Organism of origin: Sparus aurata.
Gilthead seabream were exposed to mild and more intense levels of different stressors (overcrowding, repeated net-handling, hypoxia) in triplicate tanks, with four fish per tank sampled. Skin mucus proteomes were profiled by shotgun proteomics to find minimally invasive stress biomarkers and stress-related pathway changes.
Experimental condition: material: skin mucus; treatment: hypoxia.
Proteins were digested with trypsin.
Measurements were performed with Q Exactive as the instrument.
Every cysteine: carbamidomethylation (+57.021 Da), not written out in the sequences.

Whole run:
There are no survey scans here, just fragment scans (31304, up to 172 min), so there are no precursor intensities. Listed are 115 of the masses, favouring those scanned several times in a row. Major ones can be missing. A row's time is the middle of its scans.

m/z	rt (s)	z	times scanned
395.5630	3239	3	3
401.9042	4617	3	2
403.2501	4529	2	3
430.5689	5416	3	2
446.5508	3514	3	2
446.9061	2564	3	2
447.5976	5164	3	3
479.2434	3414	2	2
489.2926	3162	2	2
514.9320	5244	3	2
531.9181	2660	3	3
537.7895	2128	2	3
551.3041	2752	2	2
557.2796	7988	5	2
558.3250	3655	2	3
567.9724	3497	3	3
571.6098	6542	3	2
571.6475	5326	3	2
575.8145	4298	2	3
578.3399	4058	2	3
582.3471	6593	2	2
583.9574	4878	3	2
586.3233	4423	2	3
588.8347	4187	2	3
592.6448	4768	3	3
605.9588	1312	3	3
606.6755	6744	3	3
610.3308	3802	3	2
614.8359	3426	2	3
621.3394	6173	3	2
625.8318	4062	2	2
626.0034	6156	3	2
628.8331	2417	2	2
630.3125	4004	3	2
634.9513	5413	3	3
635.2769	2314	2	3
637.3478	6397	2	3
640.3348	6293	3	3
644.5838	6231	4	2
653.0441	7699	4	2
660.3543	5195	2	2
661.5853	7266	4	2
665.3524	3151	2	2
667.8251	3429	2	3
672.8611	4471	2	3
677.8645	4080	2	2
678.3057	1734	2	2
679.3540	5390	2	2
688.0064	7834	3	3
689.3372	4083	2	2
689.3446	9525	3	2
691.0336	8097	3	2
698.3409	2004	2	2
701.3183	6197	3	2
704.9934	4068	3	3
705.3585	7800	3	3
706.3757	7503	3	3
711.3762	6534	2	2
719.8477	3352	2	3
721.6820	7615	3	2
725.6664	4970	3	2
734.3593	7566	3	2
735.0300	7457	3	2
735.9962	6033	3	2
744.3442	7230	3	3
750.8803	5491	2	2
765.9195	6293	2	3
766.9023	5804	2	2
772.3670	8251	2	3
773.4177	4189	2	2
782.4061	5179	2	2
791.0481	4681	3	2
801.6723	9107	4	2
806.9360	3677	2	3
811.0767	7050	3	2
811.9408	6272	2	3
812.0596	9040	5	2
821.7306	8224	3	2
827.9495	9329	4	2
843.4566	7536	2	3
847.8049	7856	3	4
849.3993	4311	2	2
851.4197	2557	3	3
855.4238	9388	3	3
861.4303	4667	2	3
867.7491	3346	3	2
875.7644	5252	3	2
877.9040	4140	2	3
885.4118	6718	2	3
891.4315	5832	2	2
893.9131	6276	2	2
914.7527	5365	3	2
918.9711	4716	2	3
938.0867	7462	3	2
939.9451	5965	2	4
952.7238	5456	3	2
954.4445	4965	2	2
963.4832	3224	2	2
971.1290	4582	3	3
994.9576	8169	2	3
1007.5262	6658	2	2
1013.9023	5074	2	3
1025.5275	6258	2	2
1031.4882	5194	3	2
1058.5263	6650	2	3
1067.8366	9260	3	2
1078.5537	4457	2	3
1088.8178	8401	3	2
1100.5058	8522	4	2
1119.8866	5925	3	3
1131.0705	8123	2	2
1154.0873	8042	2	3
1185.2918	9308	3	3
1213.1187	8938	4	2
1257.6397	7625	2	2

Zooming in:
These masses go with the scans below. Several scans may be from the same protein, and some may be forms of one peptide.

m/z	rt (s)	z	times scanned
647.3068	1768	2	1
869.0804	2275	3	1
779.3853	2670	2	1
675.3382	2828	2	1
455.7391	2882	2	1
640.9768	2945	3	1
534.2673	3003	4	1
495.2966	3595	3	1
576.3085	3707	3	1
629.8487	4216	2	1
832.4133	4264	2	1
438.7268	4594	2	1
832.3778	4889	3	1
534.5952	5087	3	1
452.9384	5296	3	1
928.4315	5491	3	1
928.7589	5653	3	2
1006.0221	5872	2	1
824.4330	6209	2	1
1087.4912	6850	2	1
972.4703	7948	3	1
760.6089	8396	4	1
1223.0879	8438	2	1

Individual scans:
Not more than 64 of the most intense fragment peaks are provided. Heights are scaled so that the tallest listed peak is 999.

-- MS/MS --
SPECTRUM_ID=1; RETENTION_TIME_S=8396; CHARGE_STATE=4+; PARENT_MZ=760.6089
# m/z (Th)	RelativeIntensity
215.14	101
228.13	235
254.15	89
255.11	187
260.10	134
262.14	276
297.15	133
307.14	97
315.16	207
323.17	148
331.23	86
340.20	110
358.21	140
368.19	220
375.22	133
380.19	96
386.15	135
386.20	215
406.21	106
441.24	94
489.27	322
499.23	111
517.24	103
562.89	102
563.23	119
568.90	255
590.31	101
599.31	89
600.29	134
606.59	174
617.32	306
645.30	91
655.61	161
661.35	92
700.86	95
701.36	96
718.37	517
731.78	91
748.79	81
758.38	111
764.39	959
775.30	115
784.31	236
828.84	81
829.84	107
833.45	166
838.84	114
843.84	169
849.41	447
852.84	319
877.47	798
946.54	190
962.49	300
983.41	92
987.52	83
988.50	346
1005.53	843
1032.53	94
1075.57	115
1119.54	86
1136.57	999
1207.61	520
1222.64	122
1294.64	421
Fragment ions: [(215.14, "a_2"), (260.10, "int(MGA)"), (331.23, "y_3"), (380.19, "b_3"), (568.90, "b_14 3+"), (590.31, "y_6"), (606.59, "b_15 3+"), (655.61, "b_16 3+"), (661.35, "y_7"), (718.37, "y_8"), (748.79, "b_12 2+"), (775.30, "b_13-H2O 2+"), (784.31, "b_13 2+"), (843.84, "b_14-H2O 2+"), (849.41, "y_9"), (852.84, "b_14 2+"), (962.49, "y_10"), (1075.57, "y_11"), (1222.64, "y_12")]
Interpretation: ELHEDEEFHQSDAHIFIIMGASGDLAK (0.90)

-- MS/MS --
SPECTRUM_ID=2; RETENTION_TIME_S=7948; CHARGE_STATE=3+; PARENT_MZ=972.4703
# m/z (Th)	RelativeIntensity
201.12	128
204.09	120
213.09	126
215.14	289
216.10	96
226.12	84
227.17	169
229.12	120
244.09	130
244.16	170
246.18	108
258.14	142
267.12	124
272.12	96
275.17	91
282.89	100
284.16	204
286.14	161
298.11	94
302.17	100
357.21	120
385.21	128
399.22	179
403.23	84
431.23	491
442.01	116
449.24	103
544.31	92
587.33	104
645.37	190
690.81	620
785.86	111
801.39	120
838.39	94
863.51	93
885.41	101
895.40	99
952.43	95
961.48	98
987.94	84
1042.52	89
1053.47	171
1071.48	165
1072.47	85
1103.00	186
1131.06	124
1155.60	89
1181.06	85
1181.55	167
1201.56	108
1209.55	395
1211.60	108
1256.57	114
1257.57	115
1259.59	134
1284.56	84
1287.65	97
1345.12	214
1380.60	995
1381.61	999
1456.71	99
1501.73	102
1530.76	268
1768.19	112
Fragment ions: [(227.17, "b_2"), (246.18, "y_2"), (399.22, "b_4"), (645.37, "y_5"), (895.40, "y_15 2+"), (952.43, "y_16 2+"), (987.94, "y_17 2+"), (1053.47, "y_18 2+"), (1103.00, "y_19 2+"), (1181.06, "y_21 2+"), (1181.55, "y_21 2+ isotope"), (1209.55, "y_22 2+"), (1345.12, "y_25 2+"), (1501.73, "y_12")]
Interpretation: ILGDVGGVVMANACGPCIGQWDRQDVK (0.90)

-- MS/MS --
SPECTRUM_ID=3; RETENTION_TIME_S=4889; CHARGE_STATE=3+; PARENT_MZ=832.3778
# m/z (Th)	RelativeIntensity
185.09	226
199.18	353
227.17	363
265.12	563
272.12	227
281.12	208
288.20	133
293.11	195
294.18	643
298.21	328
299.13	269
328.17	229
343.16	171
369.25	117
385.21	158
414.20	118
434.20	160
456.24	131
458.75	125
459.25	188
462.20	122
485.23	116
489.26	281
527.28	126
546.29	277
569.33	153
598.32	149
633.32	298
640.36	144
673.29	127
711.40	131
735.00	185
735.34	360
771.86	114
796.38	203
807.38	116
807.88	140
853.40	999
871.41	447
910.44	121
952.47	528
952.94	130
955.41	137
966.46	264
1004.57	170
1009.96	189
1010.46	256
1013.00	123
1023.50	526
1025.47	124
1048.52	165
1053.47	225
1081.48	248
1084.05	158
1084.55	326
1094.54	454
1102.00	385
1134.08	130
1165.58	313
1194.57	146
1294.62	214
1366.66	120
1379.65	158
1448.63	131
Fragment ions: [(265.12, "a_2"), (281.12, "int(PSN-H2O)"), (293.11, "b_2"), (294.18, "y_2"), (299.13, "int(PSN)"), (414.20, "int(NAID)"), (462.20, "int(PSNY)"), (735.00, "y_20 3+"), (735.34, "y_20 3+ isotope"), (771.86, "y_13 2+"), (807.38, "y_14 2+"), (807.88, "y_14 2+ isotope"), (871.41, "y_16 2+"), (952.94, "y_17 2+"), (966.46, "y_8"), (1009.96, "y_18 2+"), (1010.46, "y_18 2+ isotope"), (1053.47, "y_19 2+"), (1081.48, "y_9"), (1102.00, "y_20 2+"), (1194.57, "y_10"), (1379.65, "y_12")]
Interpretation: YEPSNYGAAYNAIDGNRETDFK (0.99)

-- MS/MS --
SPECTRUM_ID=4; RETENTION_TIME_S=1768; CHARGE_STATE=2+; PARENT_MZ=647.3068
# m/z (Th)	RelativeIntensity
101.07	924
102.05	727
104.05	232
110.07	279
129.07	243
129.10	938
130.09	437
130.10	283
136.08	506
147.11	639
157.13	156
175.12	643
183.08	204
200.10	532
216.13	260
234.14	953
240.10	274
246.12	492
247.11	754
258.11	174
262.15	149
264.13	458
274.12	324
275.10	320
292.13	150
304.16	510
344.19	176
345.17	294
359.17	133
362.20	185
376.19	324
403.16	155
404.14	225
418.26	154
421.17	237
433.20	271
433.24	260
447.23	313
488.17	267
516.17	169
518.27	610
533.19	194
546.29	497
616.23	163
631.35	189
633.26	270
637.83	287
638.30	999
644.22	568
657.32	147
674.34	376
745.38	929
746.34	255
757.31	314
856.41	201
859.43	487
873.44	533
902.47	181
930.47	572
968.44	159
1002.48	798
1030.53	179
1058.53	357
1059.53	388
Fragment ions: [(101.07, "a_1"), (102.05, "immonium E"), (136.08, "immonium Y"), (175.12, "y_1"), (264.13, "a_2"), (274.12, "b_2-H2O"), (275.10, "b_2-NH3"), (292.13, "b_2"), (304.16, "y_2"), (403.16, "b_3-H2O"), (404.14, "b_3-NH3"), (421.17, "b_3"), (433.20, "y_3"), (546.29, "y_4"), (638.30, "p-H2O 2+"), (657.32, "y_5-NH3"), (674.34, "y_5"), (745.38, "y_6"), (856.41, "y_7-NH3"), (873.44, "y_7"), (1002.48, "y_8")]
Interpretation: QYEQAQLEER (0.99)
Probable co-eluting peptide: MSREEILAQSK, charge 2, m/z 646.33; its peaks: y_1 147.11, y_2 234.14, y_3 362.20, y_4 433.24, b_5 633.26, b_6 746.34, b_7 859.43, b_8 930.47, b_9 1058.53

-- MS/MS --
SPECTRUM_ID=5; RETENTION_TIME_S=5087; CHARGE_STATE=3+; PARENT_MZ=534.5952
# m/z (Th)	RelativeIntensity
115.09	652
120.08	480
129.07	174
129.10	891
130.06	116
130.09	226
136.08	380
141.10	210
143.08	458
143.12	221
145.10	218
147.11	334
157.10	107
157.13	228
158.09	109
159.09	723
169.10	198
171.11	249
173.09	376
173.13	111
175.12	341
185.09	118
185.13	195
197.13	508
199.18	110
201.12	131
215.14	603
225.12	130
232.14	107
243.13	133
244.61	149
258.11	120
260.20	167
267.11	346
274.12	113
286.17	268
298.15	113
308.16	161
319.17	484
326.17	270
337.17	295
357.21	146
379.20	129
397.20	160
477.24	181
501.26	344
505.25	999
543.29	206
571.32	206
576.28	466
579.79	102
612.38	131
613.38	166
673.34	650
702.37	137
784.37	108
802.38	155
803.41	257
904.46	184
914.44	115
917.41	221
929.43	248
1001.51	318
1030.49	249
Fragment ions: [(115.09, "a_2"), (143.08, "b_2"), (158.09, "y_1-NH3"), (159.09, "immonium W"), (175.12, "y_1"), (232.14, "y_2"), (244.61, "y_4-NH3 2+"), (258.11, "b_3"), (319.17, "y_3"), (337.17, "y_6 2+"), (357.21, "int(KLD)"), (505.25, "y_4"), (543.29, "int(DWKL)"), (576.28, "y_5"), (579.79, "y_10 2+"), (673.34, "y_6"), (784.37, "y_7-H2O"), (802.38, "y_7"), (917.41, "y_8"), (929.43, "b_8"), (1030.49, "y_9")]
Interpretation: AADWKLDEPAWSGR (0.99)

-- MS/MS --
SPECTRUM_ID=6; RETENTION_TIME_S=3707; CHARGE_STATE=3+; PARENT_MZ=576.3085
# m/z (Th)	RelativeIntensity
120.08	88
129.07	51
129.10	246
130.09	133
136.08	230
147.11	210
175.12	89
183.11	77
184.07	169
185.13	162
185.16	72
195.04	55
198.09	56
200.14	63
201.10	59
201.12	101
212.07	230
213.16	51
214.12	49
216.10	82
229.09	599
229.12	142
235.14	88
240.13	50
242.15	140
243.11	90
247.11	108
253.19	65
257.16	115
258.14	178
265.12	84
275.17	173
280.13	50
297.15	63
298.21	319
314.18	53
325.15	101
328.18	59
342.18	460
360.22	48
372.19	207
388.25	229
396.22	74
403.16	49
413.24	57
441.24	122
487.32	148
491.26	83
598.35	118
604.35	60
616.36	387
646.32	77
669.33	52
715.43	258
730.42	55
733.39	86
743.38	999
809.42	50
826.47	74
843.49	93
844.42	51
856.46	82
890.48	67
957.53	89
Fragment ions: [(129.10, "y_1-H2O"), (130.09, "y_1-NH3"), (147.11, "y_1"), (185.16, "int(LV-CO)"), (198.09, "int(NT-H2O)"), (201.10, "a_2"), (201.12, "int(VE-CO)"), (212.07, "b_2-NH3"), (213.16, "int(LV)"), (214.12, "int(VN)"), (216.10, "int(NT)"), (229.09, "b_2"), (229.12, "int(VE)"), (242.15, "int(LQ)"), (243.11, "int(NQ)"), (257.16, "y_2-H2O"), (258.14, "y_2-NH3"), (275.17, "y_2"), (314.18, "a_3"), (325.15, "b_3-NH3"), (328.18, "int(VEV)"), (342.18, "b_3"), (388.25, "y_3"), (413.24, "y_7-H2O 2+"), (441.24, "b_4"), (487.32, "y_4"), (598.35, "y_5-H2O"), (616.36, "y_5"), (669.33, "b_6"), (715.43, "y_6"), (826.47, "y_7-NH3"), (843.49, "y_7"), (957.53, "y_8")]
Interpretation: NNLVNNTNQVEVLQK (0.99)

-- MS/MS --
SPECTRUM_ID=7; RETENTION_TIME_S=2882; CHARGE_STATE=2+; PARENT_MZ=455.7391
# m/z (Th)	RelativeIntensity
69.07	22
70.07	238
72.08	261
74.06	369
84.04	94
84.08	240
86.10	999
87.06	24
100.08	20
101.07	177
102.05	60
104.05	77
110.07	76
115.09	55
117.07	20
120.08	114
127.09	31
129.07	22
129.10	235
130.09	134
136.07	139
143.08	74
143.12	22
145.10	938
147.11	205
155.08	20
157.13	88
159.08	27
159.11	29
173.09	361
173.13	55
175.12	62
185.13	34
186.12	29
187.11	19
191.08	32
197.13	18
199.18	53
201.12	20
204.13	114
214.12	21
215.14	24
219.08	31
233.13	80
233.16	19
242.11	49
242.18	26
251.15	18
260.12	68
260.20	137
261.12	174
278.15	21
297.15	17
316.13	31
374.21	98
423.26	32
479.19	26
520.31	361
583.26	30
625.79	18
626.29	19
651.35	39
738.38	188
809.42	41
Fragment ions: [(70.07, "immonium P"), (74.06, "a_1"), (84.08, "immonium K-NH3"), (86.10, "immonium L/I"), (104.05, "immonium M"), (129.10, "y_1-H2O"), (130.09, "y_1-NH3"), (136.07, "immonium Y"), (145.10, "a_2"), (147.11, "y_1"), (155.08, "b_2-H2O"), (159.08, "int(AS)"), (173.09, "b_2"), (191.08, "int(SM-CO)"), (219.08, "int(SM)"), (233.13, "int(PY-CO)"), (242.11, "b_3-H2O"), (242.18, "y_2-H2O"), (260.12, "b_3"), (260.20, "y_2"), (261.12, "int(PY)"), (316.13, "int(SMP)"), (374.21, "int(PYL)"), (423.26, "y_3"), (479.19, "int(SMPY)"), (520.31, "y_4"), (651.35, "y_5"), (738.38, "y_6"), (809.42, "y_7")]
Interpretation: TASMPYLK (0.99)

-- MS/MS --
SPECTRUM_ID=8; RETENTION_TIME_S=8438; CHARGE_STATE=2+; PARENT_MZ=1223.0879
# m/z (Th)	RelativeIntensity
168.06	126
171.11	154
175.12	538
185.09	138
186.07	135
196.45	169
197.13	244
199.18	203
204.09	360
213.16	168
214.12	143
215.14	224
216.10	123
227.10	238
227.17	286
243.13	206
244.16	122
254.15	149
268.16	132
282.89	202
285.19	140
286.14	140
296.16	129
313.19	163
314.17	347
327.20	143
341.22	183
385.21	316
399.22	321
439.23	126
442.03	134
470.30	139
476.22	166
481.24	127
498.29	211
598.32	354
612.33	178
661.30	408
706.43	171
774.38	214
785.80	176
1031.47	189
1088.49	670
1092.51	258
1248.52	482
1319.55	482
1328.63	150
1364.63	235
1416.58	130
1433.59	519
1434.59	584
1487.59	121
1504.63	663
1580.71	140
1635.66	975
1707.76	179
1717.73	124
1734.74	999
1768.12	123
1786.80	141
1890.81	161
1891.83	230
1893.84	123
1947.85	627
Fragment ions: [(171.11, "int(LG)"), (175.12, "y_1"), (199.18, "a_2"), (214.12, "int(VGG)"), (227.17, "b_2"), (286.14, "int(LGD)"), (313.19, "int(VGGV)"), (385.21, "int(LGDV)"), (399.22, "b_4"), (470.30, "a_5"), (476.22, "y_3"), (498.29, "b_5"), (612.33, "b_7"), (661.30, "y_5"), (774.38, "y_6"), (1031.47, "y_8"), (1088.49, "y_9"), (1248.52, "y_10"), (1319.55, "y_11"), (1416.58, "y_12-NH3"), (1433.59, "y_12"), (1434.59, "y_12 isotope"), (1487.59, "y_13-NH3"), (1504.63, "y_13"), (1635.66, "y_14"), (1734.74, "y_15"), (1947.85, "y_18")]
Interpretation: ILGDVGGVVMANACGPCIGQWDR (0.90)

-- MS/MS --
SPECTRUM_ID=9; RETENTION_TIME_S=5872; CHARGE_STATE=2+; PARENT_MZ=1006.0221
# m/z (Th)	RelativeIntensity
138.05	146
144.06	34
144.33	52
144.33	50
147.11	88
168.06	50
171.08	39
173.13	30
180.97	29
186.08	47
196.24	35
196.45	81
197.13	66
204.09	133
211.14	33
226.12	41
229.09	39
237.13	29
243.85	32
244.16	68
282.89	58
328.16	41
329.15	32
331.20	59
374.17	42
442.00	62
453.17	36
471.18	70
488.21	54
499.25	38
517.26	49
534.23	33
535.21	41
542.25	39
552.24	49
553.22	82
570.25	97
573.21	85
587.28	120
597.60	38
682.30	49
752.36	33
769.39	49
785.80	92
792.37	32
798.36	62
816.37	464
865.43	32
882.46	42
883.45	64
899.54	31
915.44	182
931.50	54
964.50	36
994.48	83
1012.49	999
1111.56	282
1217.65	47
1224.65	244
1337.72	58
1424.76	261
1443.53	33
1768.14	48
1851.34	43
Fragment ions: [(147.11, "y_1"), (171.08, "b_2-H2O"), (197.13, "int(VP)"), (229.09, "int(NN)"), (244.16, "y_2"), (328.16, "int(NNV)"), (331.20, "y_3"), (374.17, "b_4"), (471.18, "b_5-NH3"), (488.21, "b_5"), (499.25, "y_5-H2O"), (517.26, "y_5"), (570.25, "b_6-NH3"), (573.21, "int(PSDADS)"), (587.28, "b_6"), (769.39, "b_8-H2O"), (798.36, "y_8-H2O"), (816.37, "y_8"), (882.46, "b_9-H2O"), (883.45, "b_9-NH3"), (915.44, "y_9"), (994.48, "y_10-H2O"), (1012.49, "y_10"), (1111.56, "y_11"), (1224.65, "y_12"), (1337.72, "y_13"), (1424.76, "y_14")]
Interpretation: STANNVSILVPVPSDADSPK (0.99)

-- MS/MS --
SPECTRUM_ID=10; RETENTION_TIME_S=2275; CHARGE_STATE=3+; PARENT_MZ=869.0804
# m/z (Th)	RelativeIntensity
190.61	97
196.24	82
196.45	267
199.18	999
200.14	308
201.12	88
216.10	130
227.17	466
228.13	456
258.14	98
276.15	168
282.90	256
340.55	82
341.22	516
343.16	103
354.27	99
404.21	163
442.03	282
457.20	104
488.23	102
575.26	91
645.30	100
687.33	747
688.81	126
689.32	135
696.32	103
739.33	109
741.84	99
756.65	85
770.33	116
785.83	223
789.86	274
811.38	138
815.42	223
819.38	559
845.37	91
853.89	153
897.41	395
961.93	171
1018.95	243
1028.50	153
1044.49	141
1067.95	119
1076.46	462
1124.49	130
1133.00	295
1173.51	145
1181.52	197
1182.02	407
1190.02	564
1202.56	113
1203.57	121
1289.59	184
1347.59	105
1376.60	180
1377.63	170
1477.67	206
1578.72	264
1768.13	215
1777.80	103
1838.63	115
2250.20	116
Fragment ions: [(199.18, "a_2"), (200.14, "int(IN-CO)"), (216.10, "int(SQ)"), (227.17, "b_2"), (228.13, "int(IN)"), (258.14, "y_2-H2O"), (276.15, "y_2"), (341.22, "b_3"), (343.16, "int(NLD)"), (404.21, "y_3"), (457.20, "int(NLDN)"), (645.30, "y_12 2+"), (687.33, "y_6"), (688.81, "y_13 2+"), (689.32, "y_13 2+ isotope"), (739.33, "y_14 2+"), (789.86, "y_15 2+"), (815.42, "y_7"), (845.37, "y_16-NH3 2+"), (853.89, "y_16 2+"), (897.41, "y_17 2+"), (961.93, "y_18 2+"), (1018.95, "y_19 2+"), (1044.49, "y_9"), (1067.95, "y_20-NH3 2+"), (1076.46, "y_20 2+"), (1124.49, "y_21-NH3 2+"), (1133.00, "y_21 2+"), (1190.02, "y_22 2+"), (1202.56, "y_11"), (1203.57, "y_11 isotope"), (1289.59, "y_12"), (1477.67, "y_14"), (1578.72, "y_15")]
Interpretation: IINLDNESQTTSSSANDKPGEQEK (0.99)

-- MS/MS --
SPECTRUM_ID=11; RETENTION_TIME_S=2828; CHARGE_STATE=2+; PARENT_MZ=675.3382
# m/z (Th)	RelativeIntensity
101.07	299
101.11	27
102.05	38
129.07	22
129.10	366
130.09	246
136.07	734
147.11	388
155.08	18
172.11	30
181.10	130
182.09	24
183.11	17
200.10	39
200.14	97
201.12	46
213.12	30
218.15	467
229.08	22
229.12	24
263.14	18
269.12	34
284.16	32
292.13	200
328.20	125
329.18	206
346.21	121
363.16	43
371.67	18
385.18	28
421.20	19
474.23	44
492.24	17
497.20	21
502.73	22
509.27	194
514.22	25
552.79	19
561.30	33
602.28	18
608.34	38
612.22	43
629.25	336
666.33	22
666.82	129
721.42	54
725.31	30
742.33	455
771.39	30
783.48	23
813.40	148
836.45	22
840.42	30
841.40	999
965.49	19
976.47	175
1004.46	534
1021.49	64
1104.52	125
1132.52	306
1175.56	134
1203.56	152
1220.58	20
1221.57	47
Fragment ions: [(101.07, "immonium Q"), (101.11, "immonium K"), (102.05, "immonium E"), (129.10, "y_1-H2O"), (130.09, "y_1-NH3"), (136.07, "immonium Y"), (147.11, "y_1"), (172.11, "int(QA-CO)"), (200.10, "int(QA)"), (200.14, "y_2-H2O"), (201.12, "y_2-NH3"), (218.15, "y_2"), (229.08, "b_2"), (229.12, "int(DL)"), (263.14, "int(VY)"), (292.13, "int(YQ)"), (328.20, "y_3-H2O"), (329.18, "y_3-NH3"), (346.21, "y_3"), (363.16, "int(YQA)"), (371.67, "b_6 2+"), (385.18, "b_3"), (421.20, "b_7 2+"), (492.24, "y_4-NH3"), (497.20, "b_4-NH3"), (502.73, "b_8 2+"), (509.27, "y_4"), (514.22, "b_4"), (552.79, "y_9-NH3 2+"), (561.30, "y_9 2+"), (602.28, "b_10 2+"), (608.34, "y_5"), (612.22, "b_5-NH3"), (629.25, "b_5"), (666.33, "p-H2O 2+"), (666.82, "p-NH3 2+"), (721.42, "y_6"), (725.31, "b_6-NH3"), (742.33, "b_6"), (813.40, "a_7"), (836.45, "y_7"), (841.40, "b_7"), (965.49, "y_8"), (976.47, "a_8"), (1004.46, "b_8"), (1104.52, "a_9"), (1132.52, "b_9"), (1175.56, "a_10"), (1203.56, "b_10")]
Interpretation: [Acetyl]-GEREDLVYQAK (0.99)

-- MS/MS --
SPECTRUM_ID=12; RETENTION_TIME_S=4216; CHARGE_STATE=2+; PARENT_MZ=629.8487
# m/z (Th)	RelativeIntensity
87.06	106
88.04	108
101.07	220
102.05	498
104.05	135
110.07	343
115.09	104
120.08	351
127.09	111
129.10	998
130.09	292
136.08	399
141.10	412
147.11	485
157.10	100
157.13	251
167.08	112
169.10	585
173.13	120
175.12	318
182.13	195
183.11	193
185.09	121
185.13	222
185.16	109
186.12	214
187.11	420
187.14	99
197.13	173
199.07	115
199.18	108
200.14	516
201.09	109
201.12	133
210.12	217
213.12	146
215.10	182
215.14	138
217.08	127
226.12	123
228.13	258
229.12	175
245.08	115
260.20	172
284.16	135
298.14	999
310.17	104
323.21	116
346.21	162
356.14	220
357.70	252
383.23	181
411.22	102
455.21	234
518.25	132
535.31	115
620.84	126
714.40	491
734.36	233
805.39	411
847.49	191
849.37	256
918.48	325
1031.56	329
Fragment ions: [(101.07, "immonium Q"), (102.05, "immonium E"), (129.10, "y_1-H2O"), (130.09, "y_1-NH3"), (147.11, "y_1"), (157.13, "a_2"), (185.13, "b_2"), (260.20, "y_2"), (620.84, "p-H2O 2+")]
Interpretation: LAEEIQSVELK (0.90)

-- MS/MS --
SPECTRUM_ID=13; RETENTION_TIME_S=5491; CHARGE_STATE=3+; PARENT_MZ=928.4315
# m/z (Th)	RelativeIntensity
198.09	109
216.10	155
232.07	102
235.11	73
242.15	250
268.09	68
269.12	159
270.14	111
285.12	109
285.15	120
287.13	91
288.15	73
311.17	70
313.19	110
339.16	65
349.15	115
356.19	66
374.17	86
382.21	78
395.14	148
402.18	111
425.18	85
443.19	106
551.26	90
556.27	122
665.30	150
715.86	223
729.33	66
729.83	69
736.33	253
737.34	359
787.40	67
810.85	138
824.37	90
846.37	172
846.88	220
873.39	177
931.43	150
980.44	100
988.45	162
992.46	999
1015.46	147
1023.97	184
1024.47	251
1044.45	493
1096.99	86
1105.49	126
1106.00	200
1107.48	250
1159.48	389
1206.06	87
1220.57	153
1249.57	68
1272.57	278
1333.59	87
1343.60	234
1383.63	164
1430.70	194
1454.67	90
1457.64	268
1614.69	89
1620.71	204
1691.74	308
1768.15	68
Fragment ions: [(198.09, "int(SQ-H2O)"), (216.10, "int(SQ)"), (235.11, "int(YA)"), (242.15, "int(GIA)"), (269.12, "b_3-H2O"), (270.14, "int(SSL-H2O)"), (285.15, "int(NGI)"), (287.13, "b_3"), (288.15, "int(SSL)"), (349.15, "int(YAN)"), (356.19, "int(ANGI)"), (374.17, "b_4"), (443.19, "b_5-H2O"), (551.26, "y_4"), (556.27, "b_6-H2O"), (665.30, "y_5"), (729.33, "y_13 2+"), (729.83, "y_13 2+ isotope"), (736.33, "y_6"), (737.34, "b_7"), (810.85, "y_14 2+"), (846.37, "y_15 2+"), (846.88, "y_15 2+ isotope"), (873.39, "y_7"), (931.43, "y_17 2+"), (988.45, "y_18 2+"), (1015.46, "b_20-H2O 2+"), (1023.97, "y_19 2+"), (1024.47, "b_20 2+"), (1044.45, "y_9"), (1096.99, "y_20-NH3 2+"), (1105.49, "y_20 2+"), (1106.00, "y_20 2+ isotope"), (1159.48, "y_10"), (1272.57, "y_11"), (1343.60, "y_12"), (1457.64, "y_13"), (1620.71, "y_14"), (1691.74, "y_15")]
Interpretation: ASQSSLYANGIAYNAIDGNHANNFDR (0.99)

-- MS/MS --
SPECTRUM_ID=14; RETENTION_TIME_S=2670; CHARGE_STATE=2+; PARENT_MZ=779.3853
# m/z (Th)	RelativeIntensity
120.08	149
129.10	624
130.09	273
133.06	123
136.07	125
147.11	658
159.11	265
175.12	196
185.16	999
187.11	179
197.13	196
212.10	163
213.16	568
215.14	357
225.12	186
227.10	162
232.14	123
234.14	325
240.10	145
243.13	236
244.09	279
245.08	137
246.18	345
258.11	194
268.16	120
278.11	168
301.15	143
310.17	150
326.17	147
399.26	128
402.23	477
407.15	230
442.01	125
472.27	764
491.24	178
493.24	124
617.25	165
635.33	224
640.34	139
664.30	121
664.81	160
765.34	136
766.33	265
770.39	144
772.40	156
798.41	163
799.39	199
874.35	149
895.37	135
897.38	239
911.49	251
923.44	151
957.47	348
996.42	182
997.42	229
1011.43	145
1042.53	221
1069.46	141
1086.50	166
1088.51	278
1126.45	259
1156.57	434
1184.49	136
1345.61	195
Fragment ions: [(129.10, "y_1-H2O"), (130.09, "y_1-NH3"), (136.07, "immonium Y"), (147.11, "y_1"), (185.16, "a_2"), (213.16, "b_2"), (246.18, "y_2"), (326.17, "int(PEV)"), (472.27, "y_4"), (635.33, "y_5"), (664.30, "y_11-H2O 2+"), (664.81, "y_11-H2O 2+ isotope"), (772.40, "y_6"), (923.44, "b_8"), (957.47, "y_8"), (1069.46, "b_9-NH3"), (1086.50, "b_9"), (1088.51, "y_9"), (1345.61, "y_11")]
Interpretation: VIEQMGQHYPEVK (0.90)

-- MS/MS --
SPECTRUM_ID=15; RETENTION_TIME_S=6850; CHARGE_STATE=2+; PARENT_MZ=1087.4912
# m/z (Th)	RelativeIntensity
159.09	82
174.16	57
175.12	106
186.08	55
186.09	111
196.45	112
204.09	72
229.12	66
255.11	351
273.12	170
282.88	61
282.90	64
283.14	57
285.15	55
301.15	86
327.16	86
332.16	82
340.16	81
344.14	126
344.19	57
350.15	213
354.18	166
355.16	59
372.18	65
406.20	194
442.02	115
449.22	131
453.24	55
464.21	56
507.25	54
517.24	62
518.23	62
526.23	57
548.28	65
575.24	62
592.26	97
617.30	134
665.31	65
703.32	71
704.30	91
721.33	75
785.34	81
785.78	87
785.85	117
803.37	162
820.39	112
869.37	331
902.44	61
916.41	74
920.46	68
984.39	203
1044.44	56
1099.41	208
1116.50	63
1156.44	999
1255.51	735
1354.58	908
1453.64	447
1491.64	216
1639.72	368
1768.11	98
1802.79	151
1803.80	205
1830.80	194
Fragment ions: [(159.09, "immonium W"), (175.12, "y_1"), (186.09, "b_2"), (255.11, "b_3-H2O"), (273.12, "b_3"), (283.14, "int(NSV-H2O)"), (301.15, "int(NSV)"), (344.19, "a_4"), (350.15, "int(YW)"), (354.18, "b_4-H2O"), (355.16, "b_4-NH3"), (372.18, "b_4"), (406.20, "y_4"), (449.22, "int(VYW)"), (464.21, "int(NSVY)"), (517.24, "b_5-H2O"), (548.28, "int(VYWV)"), (575.24, "y_6-NH3"), (592.26, "y_6"), (703.32, "b_6-H2O"), (704.30, "b_6-NH3"), (721.33, "b_6"), (803.37, "b_7-NH3"), (820.39, "b_7"), (869.37, "y_8"), (902.44, "b_8-NH3"), (984.39, "y_9"), (1099.41, "y_10"), (1156.44, "y_11"), (1255.51, "y_12"), (1354.58, "y_13"), (1453.64, "y_14"), (1639.72, "b_15"), (1802.79, "y_16"), (1803.80, "y_16 isotope")]
Interpretation: ANSVYWVVVGDDNYGEGSSR (0.99)

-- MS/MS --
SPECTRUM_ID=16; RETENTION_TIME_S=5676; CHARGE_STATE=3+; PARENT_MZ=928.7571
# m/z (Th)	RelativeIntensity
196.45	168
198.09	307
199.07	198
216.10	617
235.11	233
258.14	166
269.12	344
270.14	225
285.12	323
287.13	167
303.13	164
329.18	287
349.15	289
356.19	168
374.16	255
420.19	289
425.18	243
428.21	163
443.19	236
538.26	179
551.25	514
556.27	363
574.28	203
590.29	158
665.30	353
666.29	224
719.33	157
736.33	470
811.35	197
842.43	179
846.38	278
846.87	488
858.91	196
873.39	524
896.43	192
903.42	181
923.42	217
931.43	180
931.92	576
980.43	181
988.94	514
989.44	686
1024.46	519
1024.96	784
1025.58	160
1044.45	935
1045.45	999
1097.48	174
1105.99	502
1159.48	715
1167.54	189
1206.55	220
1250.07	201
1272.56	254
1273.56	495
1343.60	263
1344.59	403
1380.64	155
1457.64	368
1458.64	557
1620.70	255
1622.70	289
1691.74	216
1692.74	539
Relative to scan 13, this peptide measures about 0.98 Da heavier. Recurring here: scan 13's y_10, y_11, y_12, y_13, y_14, y_15, y_15 2+ and y_17 2+. Moved by the same mass, divided by the ion's charge: that scan's b_20 2+ to 1024.96, y_18 2+ to 988.94, y_19 2+ to 1024.46, y_20 2+ to 1105.99.
Fragment ions: [(198.09, "int(SQ-H2O)"), (216.10, "int(SQ)"), (235.11, "int(YA)"), (269.12, "b_3-H2O"), (285.12, "int(SQS-H2O)"), (287.13, "b_3"), (303.13, "int(SQS)"), (349.15, "int(AYN)"), (374.16, "b_4"), (420.19, "y_3-NH3"), (443.19, "b_5-H2O"), (551.25, "y_4"), (556.27, "b_6-H2O"), (574.28, "b_6"), (665.30, "y_5"), (719.33, "b_7-H2O"), (736.33, "y_6"), (846.38, "y_15 2+"), (846.87, "y_15 2+ isotope"), (873.39, "y_7"), (931.43, "y_17 2+"), (980.43, "b_10"), (988.94, "y_18 2+"), (989.44, "y_18 2+ isotope"), (1024.46, "y_19 2+"), (1024.96, "b_20 2+"), (1044.45, "y_9"), (1097.48, "y_20-NH3 2+"), (1105.99, "y_20 2+"), (1159.48, "y_10"), (1272.56, "y_11"), (1343.60, "y_12"), (1344.59, "y_12 isotope"), (1457.64, "y_13"), (1458.64, "y_13 isotope"), (1620.70, "y_14"), (1691.74, "y_15")]
Interpretation: ASQSSLYAN[Deamidated]GIAYNAIDGNHANNFDR (0.98)

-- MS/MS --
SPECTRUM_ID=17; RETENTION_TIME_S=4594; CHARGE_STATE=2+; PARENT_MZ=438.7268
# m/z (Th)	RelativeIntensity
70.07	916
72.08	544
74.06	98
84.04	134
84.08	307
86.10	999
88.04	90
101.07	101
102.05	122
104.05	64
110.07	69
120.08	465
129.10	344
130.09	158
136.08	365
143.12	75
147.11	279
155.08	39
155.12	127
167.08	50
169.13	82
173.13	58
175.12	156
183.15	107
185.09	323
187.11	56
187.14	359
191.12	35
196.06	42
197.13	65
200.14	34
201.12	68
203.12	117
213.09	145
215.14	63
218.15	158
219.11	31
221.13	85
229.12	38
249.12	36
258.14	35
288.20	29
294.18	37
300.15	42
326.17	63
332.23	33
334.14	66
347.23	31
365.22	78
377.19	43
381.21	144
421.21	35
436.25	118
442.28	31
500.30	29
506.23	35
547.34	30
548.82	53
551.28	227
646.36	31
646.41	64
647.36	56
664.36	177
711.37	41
Fragment ions: [(70.07, "immonium P"), (84.08, "immonium K-NH3"), (86.10, "immonium L/I"), (88.04, "a_1"), (120.08, "immonium F"), (129.10, "y_1-H2O"), (130.09, "y_1-NH3"), (147.11, "y_1"), (185.09, "a_2"), (191.12, "int(AF-CO)"), (200.14, "y_2-H2O"), (201.12, "y_2-NH3"), (213.09, "b_2"), (218.15, "y_2"), (219.11, "int(AF)"), (229.12, "int(LD)"), (300.15, "int(LDA)"), (326.17, "b_3"), (334.14, "int(DAF)"), (365.22, "y_3"), (381.21, "y_7 2+"), (436.25, "y_4"), (551.28, "y_5"), (646.36, "y_6-H2O"), (664.36, "y_6")]
Interpretation: DPLDAFAK (0.99)

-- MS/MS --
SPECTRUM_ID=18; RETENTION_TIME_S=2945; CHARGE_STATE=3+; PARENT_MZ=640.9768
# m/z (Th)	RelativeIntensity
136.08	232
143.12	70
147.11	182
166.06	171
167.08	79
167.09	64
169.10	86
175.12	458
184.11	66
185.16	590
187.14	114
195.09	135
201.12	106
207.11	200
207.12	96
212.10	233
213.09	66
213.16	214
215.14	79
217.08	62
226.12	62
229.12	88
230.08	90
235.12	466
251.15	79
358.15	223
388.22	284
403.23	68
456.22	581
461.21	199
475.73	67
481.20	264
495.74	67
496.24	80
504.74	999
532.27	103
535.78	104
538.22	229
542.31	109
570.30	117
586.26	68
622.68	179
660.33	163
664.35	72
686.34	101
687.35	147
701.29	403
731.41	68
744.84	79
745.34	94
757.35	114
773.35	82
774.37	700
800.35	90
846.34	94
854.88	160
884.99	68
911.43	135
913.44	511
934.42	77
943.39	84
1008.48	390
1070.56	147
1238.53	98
Fragment ions: [(136.08, "immonium Y"), (167.09, "int(GH-CO)"), (175.12, "y_1"), (185.16, "a_2"), (195.09, "int(GH)"), (201.12, "int(LD-CO)"), (207.12, "int(PH-CO)"), (213.09, "int(DP)"), (213.16, "b_2"), (229.12, "int(LD)"), (235.12, "int(PH)"), (251.15, "int(HL)"), (358.15, "int(YGH)"), (403.23, "y_3"), (456.22, "y_7 2+"), (481.20, "int(HLDD)"), (495.74, "y_8-H2O 2+"), (496.24, "y_8-H2O 2+ isotope"), (504.74, "y_8 2+"), (532.27, "y_4"), (542.31, "a_5"), (570.30, "b_5"), (660.33, "y_5"), (744.84, "y_12 2+"), (745.34, "y_12 2+ isotope"), (757.35, "y_6-NH3"), (773.35, "y_13 2+"), (774.37, "y_6"), (854.88, "y_14 2+"), (911.43, "y_7"), (913.44, "b_8"), (1008.48, "y_8"), (1238.53, "y_10")]
Interpretation: IVYGHLDDPHNQEIDR (0.99)

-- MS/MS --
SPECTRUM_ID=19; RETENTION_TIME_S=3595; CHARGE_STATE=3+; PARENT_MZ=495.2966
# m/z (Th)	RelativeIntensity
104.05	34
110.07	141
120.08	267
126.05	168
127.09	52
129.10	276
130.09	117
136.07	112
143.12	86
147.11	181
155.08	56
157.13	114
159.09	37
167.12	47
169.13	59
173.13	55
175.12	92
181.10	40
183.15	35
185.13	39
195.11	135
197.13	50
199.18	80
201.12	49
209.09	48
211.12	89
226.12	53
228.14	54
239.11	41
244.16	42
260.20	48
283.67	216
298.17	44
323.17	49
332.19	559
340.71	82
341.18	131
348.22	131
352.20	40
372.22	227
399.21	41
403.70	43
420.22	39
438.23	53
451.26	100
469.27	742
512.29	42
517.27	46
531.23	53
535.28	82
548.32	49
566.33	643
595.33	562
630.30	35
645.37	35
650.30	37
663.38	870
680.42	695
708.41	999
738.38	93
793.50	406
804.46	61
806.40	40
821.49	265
Fragment ions: [(127.09, "int(PG-CO)"), (129.10, "y_1-H2O"), (130.09, "y_1-NH3"), (147.11, "y_1"), (155.08, "int(PG)"), (167.12, "int(PP-CO)"), (169.13, "int(PV-CO)"), (195.11, "int(PP)"), (197.13, "int(PV)"), (201.12, "y_2-NH3"), (211.12, "b_2-NH3"), (226.12, "int(PGA)"), (228.14, "b_2"), (283.67, "y_6 2+"), (298.17, "b_7 2+"), (323.17, "int(PPGA)"), (332.19, "y_7 2+"), (372.22, "y_4"), (420.22, "int(PPPGA)"), (451.26, "b_10-NH3 2+"), (469.27, "y_5"), (517.27, "int(PPPPGA)"), (548.32, "b_12-NH3 2+"), (566.33, "y_6"), (595.33, "b_7"), (663.38, "y_7"), (680.42, "a_8"), (708.41, "b_8"), (793.50, "a_9"), (821.49, "b_9")]
Interpretation: ARPVGGGLLPPPPGAK (0.99)

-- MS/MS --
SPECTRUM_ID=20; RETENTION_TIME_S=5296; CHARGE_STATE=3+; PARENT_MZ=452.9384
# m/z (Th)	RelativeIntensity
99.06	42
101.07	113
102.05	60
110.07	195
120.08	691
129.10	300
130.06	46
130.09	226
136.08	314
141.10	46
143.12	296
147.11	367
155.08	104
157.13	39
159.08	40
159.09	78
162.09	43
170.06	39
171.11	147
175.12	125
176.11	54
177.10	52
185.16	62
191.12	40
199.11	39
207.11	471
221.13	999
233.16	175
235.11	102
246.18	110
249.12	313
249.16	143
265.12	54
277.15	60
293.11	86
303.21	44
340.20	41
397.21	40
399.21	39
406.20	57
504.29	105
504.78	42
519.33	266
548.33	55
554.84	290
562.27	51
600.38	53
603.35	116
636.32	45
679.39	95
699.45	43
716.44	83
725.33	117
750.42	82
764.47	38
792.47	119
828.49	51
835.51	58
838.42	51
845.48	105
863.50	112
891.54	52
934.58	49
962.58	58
Fragment ions: [(120.08, "immonium F"), (129.10, "y_1-H2O"), (130.09, "y_1-NH3"), (147.11, "y_1"), (221.13, "a_2"), (246.18, "y_2"), (249.12, "b_2"), (519.33, "y_10 2+"), (554.84, "y_11 2+")]
Interpretation: TFAPGRPLSALVK (0.90)

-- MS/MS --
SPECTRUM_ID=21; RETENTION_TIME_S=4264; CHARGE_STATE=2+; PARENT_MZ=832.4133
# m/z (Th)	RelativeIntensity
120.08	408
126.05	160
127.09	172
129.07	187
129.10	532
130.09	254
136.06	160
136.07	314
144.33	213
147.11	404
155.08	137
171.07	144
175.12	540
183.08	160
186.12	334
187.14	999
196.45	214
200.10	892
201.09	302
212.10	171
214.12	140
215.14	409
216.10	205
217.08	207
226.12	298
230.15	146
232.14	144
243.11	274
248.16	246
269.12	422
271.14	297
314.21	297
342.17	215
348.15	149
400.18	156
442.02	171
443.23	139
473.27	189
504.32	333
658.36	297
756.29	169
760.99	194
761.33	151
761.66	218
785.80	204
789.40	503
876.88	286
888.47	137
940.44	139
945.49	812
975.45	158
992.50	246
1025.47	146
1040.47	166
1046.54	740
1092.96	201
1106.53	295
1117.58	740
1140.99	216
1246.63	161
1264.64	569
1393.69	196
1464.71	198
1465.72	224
Fragment ions: [(120.08, "immonium F"), (175.12, "y_1"), (183.08, "b_2-NH3"), (200.10, "b_2"), (271.14, "b_3"), (348.15, "int(AEF)"), (400.18, "b_4"), (658.36, "y_6"), (789.40, "y_7"), (888.47, "y_8"), (945.49, "y_9"), (1046.54, "y_10"), (1117.58, "y_11"), (1246.63, "y_12-H2O"), (1264.64, "y_12"), (1393.69, "y_13"), (1464.71, "y_14"), (1465.72, "y_14 isotope")]
Interpretation: AQAEFATGVMANQAVR (0.99)

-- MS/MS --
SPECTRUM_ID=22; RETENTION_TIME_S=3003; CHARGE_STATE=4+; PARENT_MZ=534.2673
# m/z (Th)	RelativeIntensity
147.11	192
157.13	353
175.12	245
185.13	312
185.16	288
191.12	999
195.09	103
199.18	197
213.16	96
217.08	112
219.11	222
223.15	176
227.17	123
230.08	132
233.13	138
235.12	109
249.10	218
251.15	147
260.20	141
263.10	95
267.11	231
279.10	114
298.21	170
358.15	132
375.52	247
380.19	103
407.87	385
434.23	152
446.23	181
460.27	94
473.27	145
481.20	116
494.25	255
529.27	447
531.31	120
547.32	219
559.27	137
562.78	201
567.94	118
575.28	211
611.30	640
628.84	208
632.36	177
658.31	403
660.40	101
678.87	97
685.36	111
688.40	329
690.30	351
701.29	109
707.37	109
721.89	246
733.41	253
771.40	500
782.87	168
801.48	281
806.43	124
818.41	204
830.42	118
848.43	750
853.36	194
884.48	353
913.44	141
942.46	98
Relative to scan 18, this peptide measures about 213.13 Da heavier. The peaks in common include scan 18's b_2, b_8 and y_1. Moved by the same mass, divided by the ion's charge: that scan's y_7 2+ to 562.78 (y_9 2+ here), y_8 2+ to 611.30 (y_10 2+ here).
Fragment ions: [(175.12, "y_1"), (185.16, "a_2"), (213.16, "b_2"), (375.52, "y_9 3+"), (407.87, "y_10 3+"), (494.25, "y_8 2+"), (562.78, "y_9 2+"), (567.94, "y_14 3+"), (611.30, "y_10 2+"), (782.87, "y_13 2+"), (913.44, "b_8")]
Interpretation: IVYGHLDDPHNQEIDRGR (0.90)

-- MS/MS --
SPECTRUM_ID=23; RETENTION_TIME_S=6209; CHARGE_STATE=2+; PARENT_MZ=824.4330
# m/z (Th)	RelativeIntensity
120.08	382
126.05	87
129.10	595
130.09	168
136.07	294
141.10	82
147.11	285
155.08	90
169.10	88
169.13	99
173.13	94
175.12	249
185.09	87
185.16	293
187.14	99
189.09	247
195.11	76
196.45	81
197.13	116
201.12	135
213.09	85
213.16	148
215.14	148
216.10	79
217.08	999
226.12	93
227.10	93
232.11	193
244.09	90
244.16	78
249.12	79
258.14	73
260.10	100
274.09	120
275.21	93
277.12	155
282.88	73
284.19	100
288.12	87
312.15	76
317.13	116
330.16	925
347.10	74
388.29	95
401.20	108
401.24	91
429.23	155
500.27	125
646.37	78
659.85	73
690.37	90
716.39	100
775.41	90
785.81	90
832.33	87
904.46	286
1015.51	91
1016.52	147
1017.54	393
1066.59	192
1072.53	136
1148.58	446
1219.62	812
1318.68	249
Fragment ions: [(129.10, "y_1-H2O"), (130.09, "y_1-NH3"), (147.11, "y_1"), (185.16, "int(LV-CO)"), (189.09, "a_2"), (213.16, "int(LV)"), (217.08, "b_2"), (275.21, "y_2"), (284.19, "int(LVA)"), (312.15, "b_3-H2O"), (330.16, "b_3"), (388.29, "y_3"), (401.24, "a_4"), (429.23, "b_4"), (500.27, "b_5"), (646.37, "y_5"), (659.85, "y_11 2+"), (716.39, "y_12 2+"), (775.41, "y_6"), (904.46, "y_7"), (1017.54, "y_8"), (1148.58, "y_9"), (1219.62, "y_10"), (1318.68, "y_11")]
Interpretation: SELVAMLEEEELKK (0.99)

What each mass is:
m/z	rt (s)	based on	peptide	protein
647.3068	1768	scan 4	QYEQAQLEER	rbck1
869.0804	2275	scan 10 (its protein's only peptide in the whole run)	IINLDNESQTTSSSANDKPGEQEK	WDR48 (rests on one peptide)
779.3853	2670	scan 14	VIEQMGQHYPEVK	DDX19B
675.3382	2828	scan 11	[Acetyl]-GEREDLVYQAK	YWHAE
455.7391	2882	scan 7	TASMPYLK	G6PD
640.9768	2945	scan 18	IVYGHLDDPHNQEIDR	ACO2
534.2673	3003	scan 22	IVYGHLDDPHNQEIDRGR	ACO2
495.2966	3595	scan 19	ARPVGGGLLPPPPGAK	NECAP2
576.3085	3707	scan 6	NNLVNNTNQVEVLQK	DDX19B
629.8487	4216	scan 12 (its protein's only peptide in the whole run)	LAEEIQSVELK	GTPase IMAP family member 9-like (A0A671TQK0) (rests on one peptide)
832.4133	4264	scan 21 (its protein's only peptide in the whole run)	AQAEFATGVMANQAVR	SCAMP3 (rests on one peptide)
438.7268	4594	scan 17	DPLDAFAK	ArfGAP with dual PH domains 1 (A0A671U9X5)
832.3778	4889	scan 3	YEPSNYGAAYNAIDGNRETDFK	F-lectin (A0A190KRF1)
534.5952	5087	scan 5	AADWKLDEPAWSGR	NECAP2
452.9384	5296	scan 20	TFAPGRPLSALVK	ACO2
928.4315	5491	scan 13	ASQSSLYANGIAYNAIDGNHANNFDR	F-lectin (A0A190KRF1)
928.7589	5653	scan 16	ASQSSLYAN[Deamidated]GIAYNAIDGNHANNFDR	F-lectin (A0A190KRF1)
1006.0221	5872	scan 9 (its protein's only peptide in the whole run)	STANNVSILVPVPSDADSPK	ap1m3 (rests on one peptide)
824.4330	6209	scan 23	SELVAMLEEEELKK	ARL1
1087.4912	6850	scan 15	ANSVYWVVVGDDNYGEGSSR	ACO2
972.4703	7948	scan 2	ILGDVGGVVMANACGPCIGQWDRQDVK	ACO2
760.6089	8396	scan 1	ELHEDEEFHQSDAHIFIIMGASGDLAK	G6PD
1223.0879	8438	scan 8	ILGDVGGVVMANACGPCIGQWDR	ACO2

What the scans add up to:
- Scans 1 and 7: 2 peptides of Glucose-6-phosphate 1-dehydrogenase (G6PD, A0A671W2T6). These scans cover residues 44-70 and 107-114 of its 542 residues.
- Scans 2, 8, 15, 18, 20 and 22: 6 peptides of Aconitate hydratase, mitochondrial (ACO2, A0A671U1I2). These scans cover residues 71-88, 437-463, 654-673 and 733-745 of its 782 residues.
- Scans 3, 13 and 16: 2 peptides of F-lectin (A0A190KRF1). These scans cover residues 36-57 and 179-204 of its 312 residues.
- Scans 5 and 19: 2 peptides of NECAP endocytosis associated 2 (NECAP2, A0A671THZ0). These scans cover residues 33-46 and 176-191 of its 255 residues.
- Scans 6 and 14: 2 peptides of RNA helicase (DDX19B, A0A671WUJ4). These scans cover residues 79-93 and 192-204 of its 490 residues.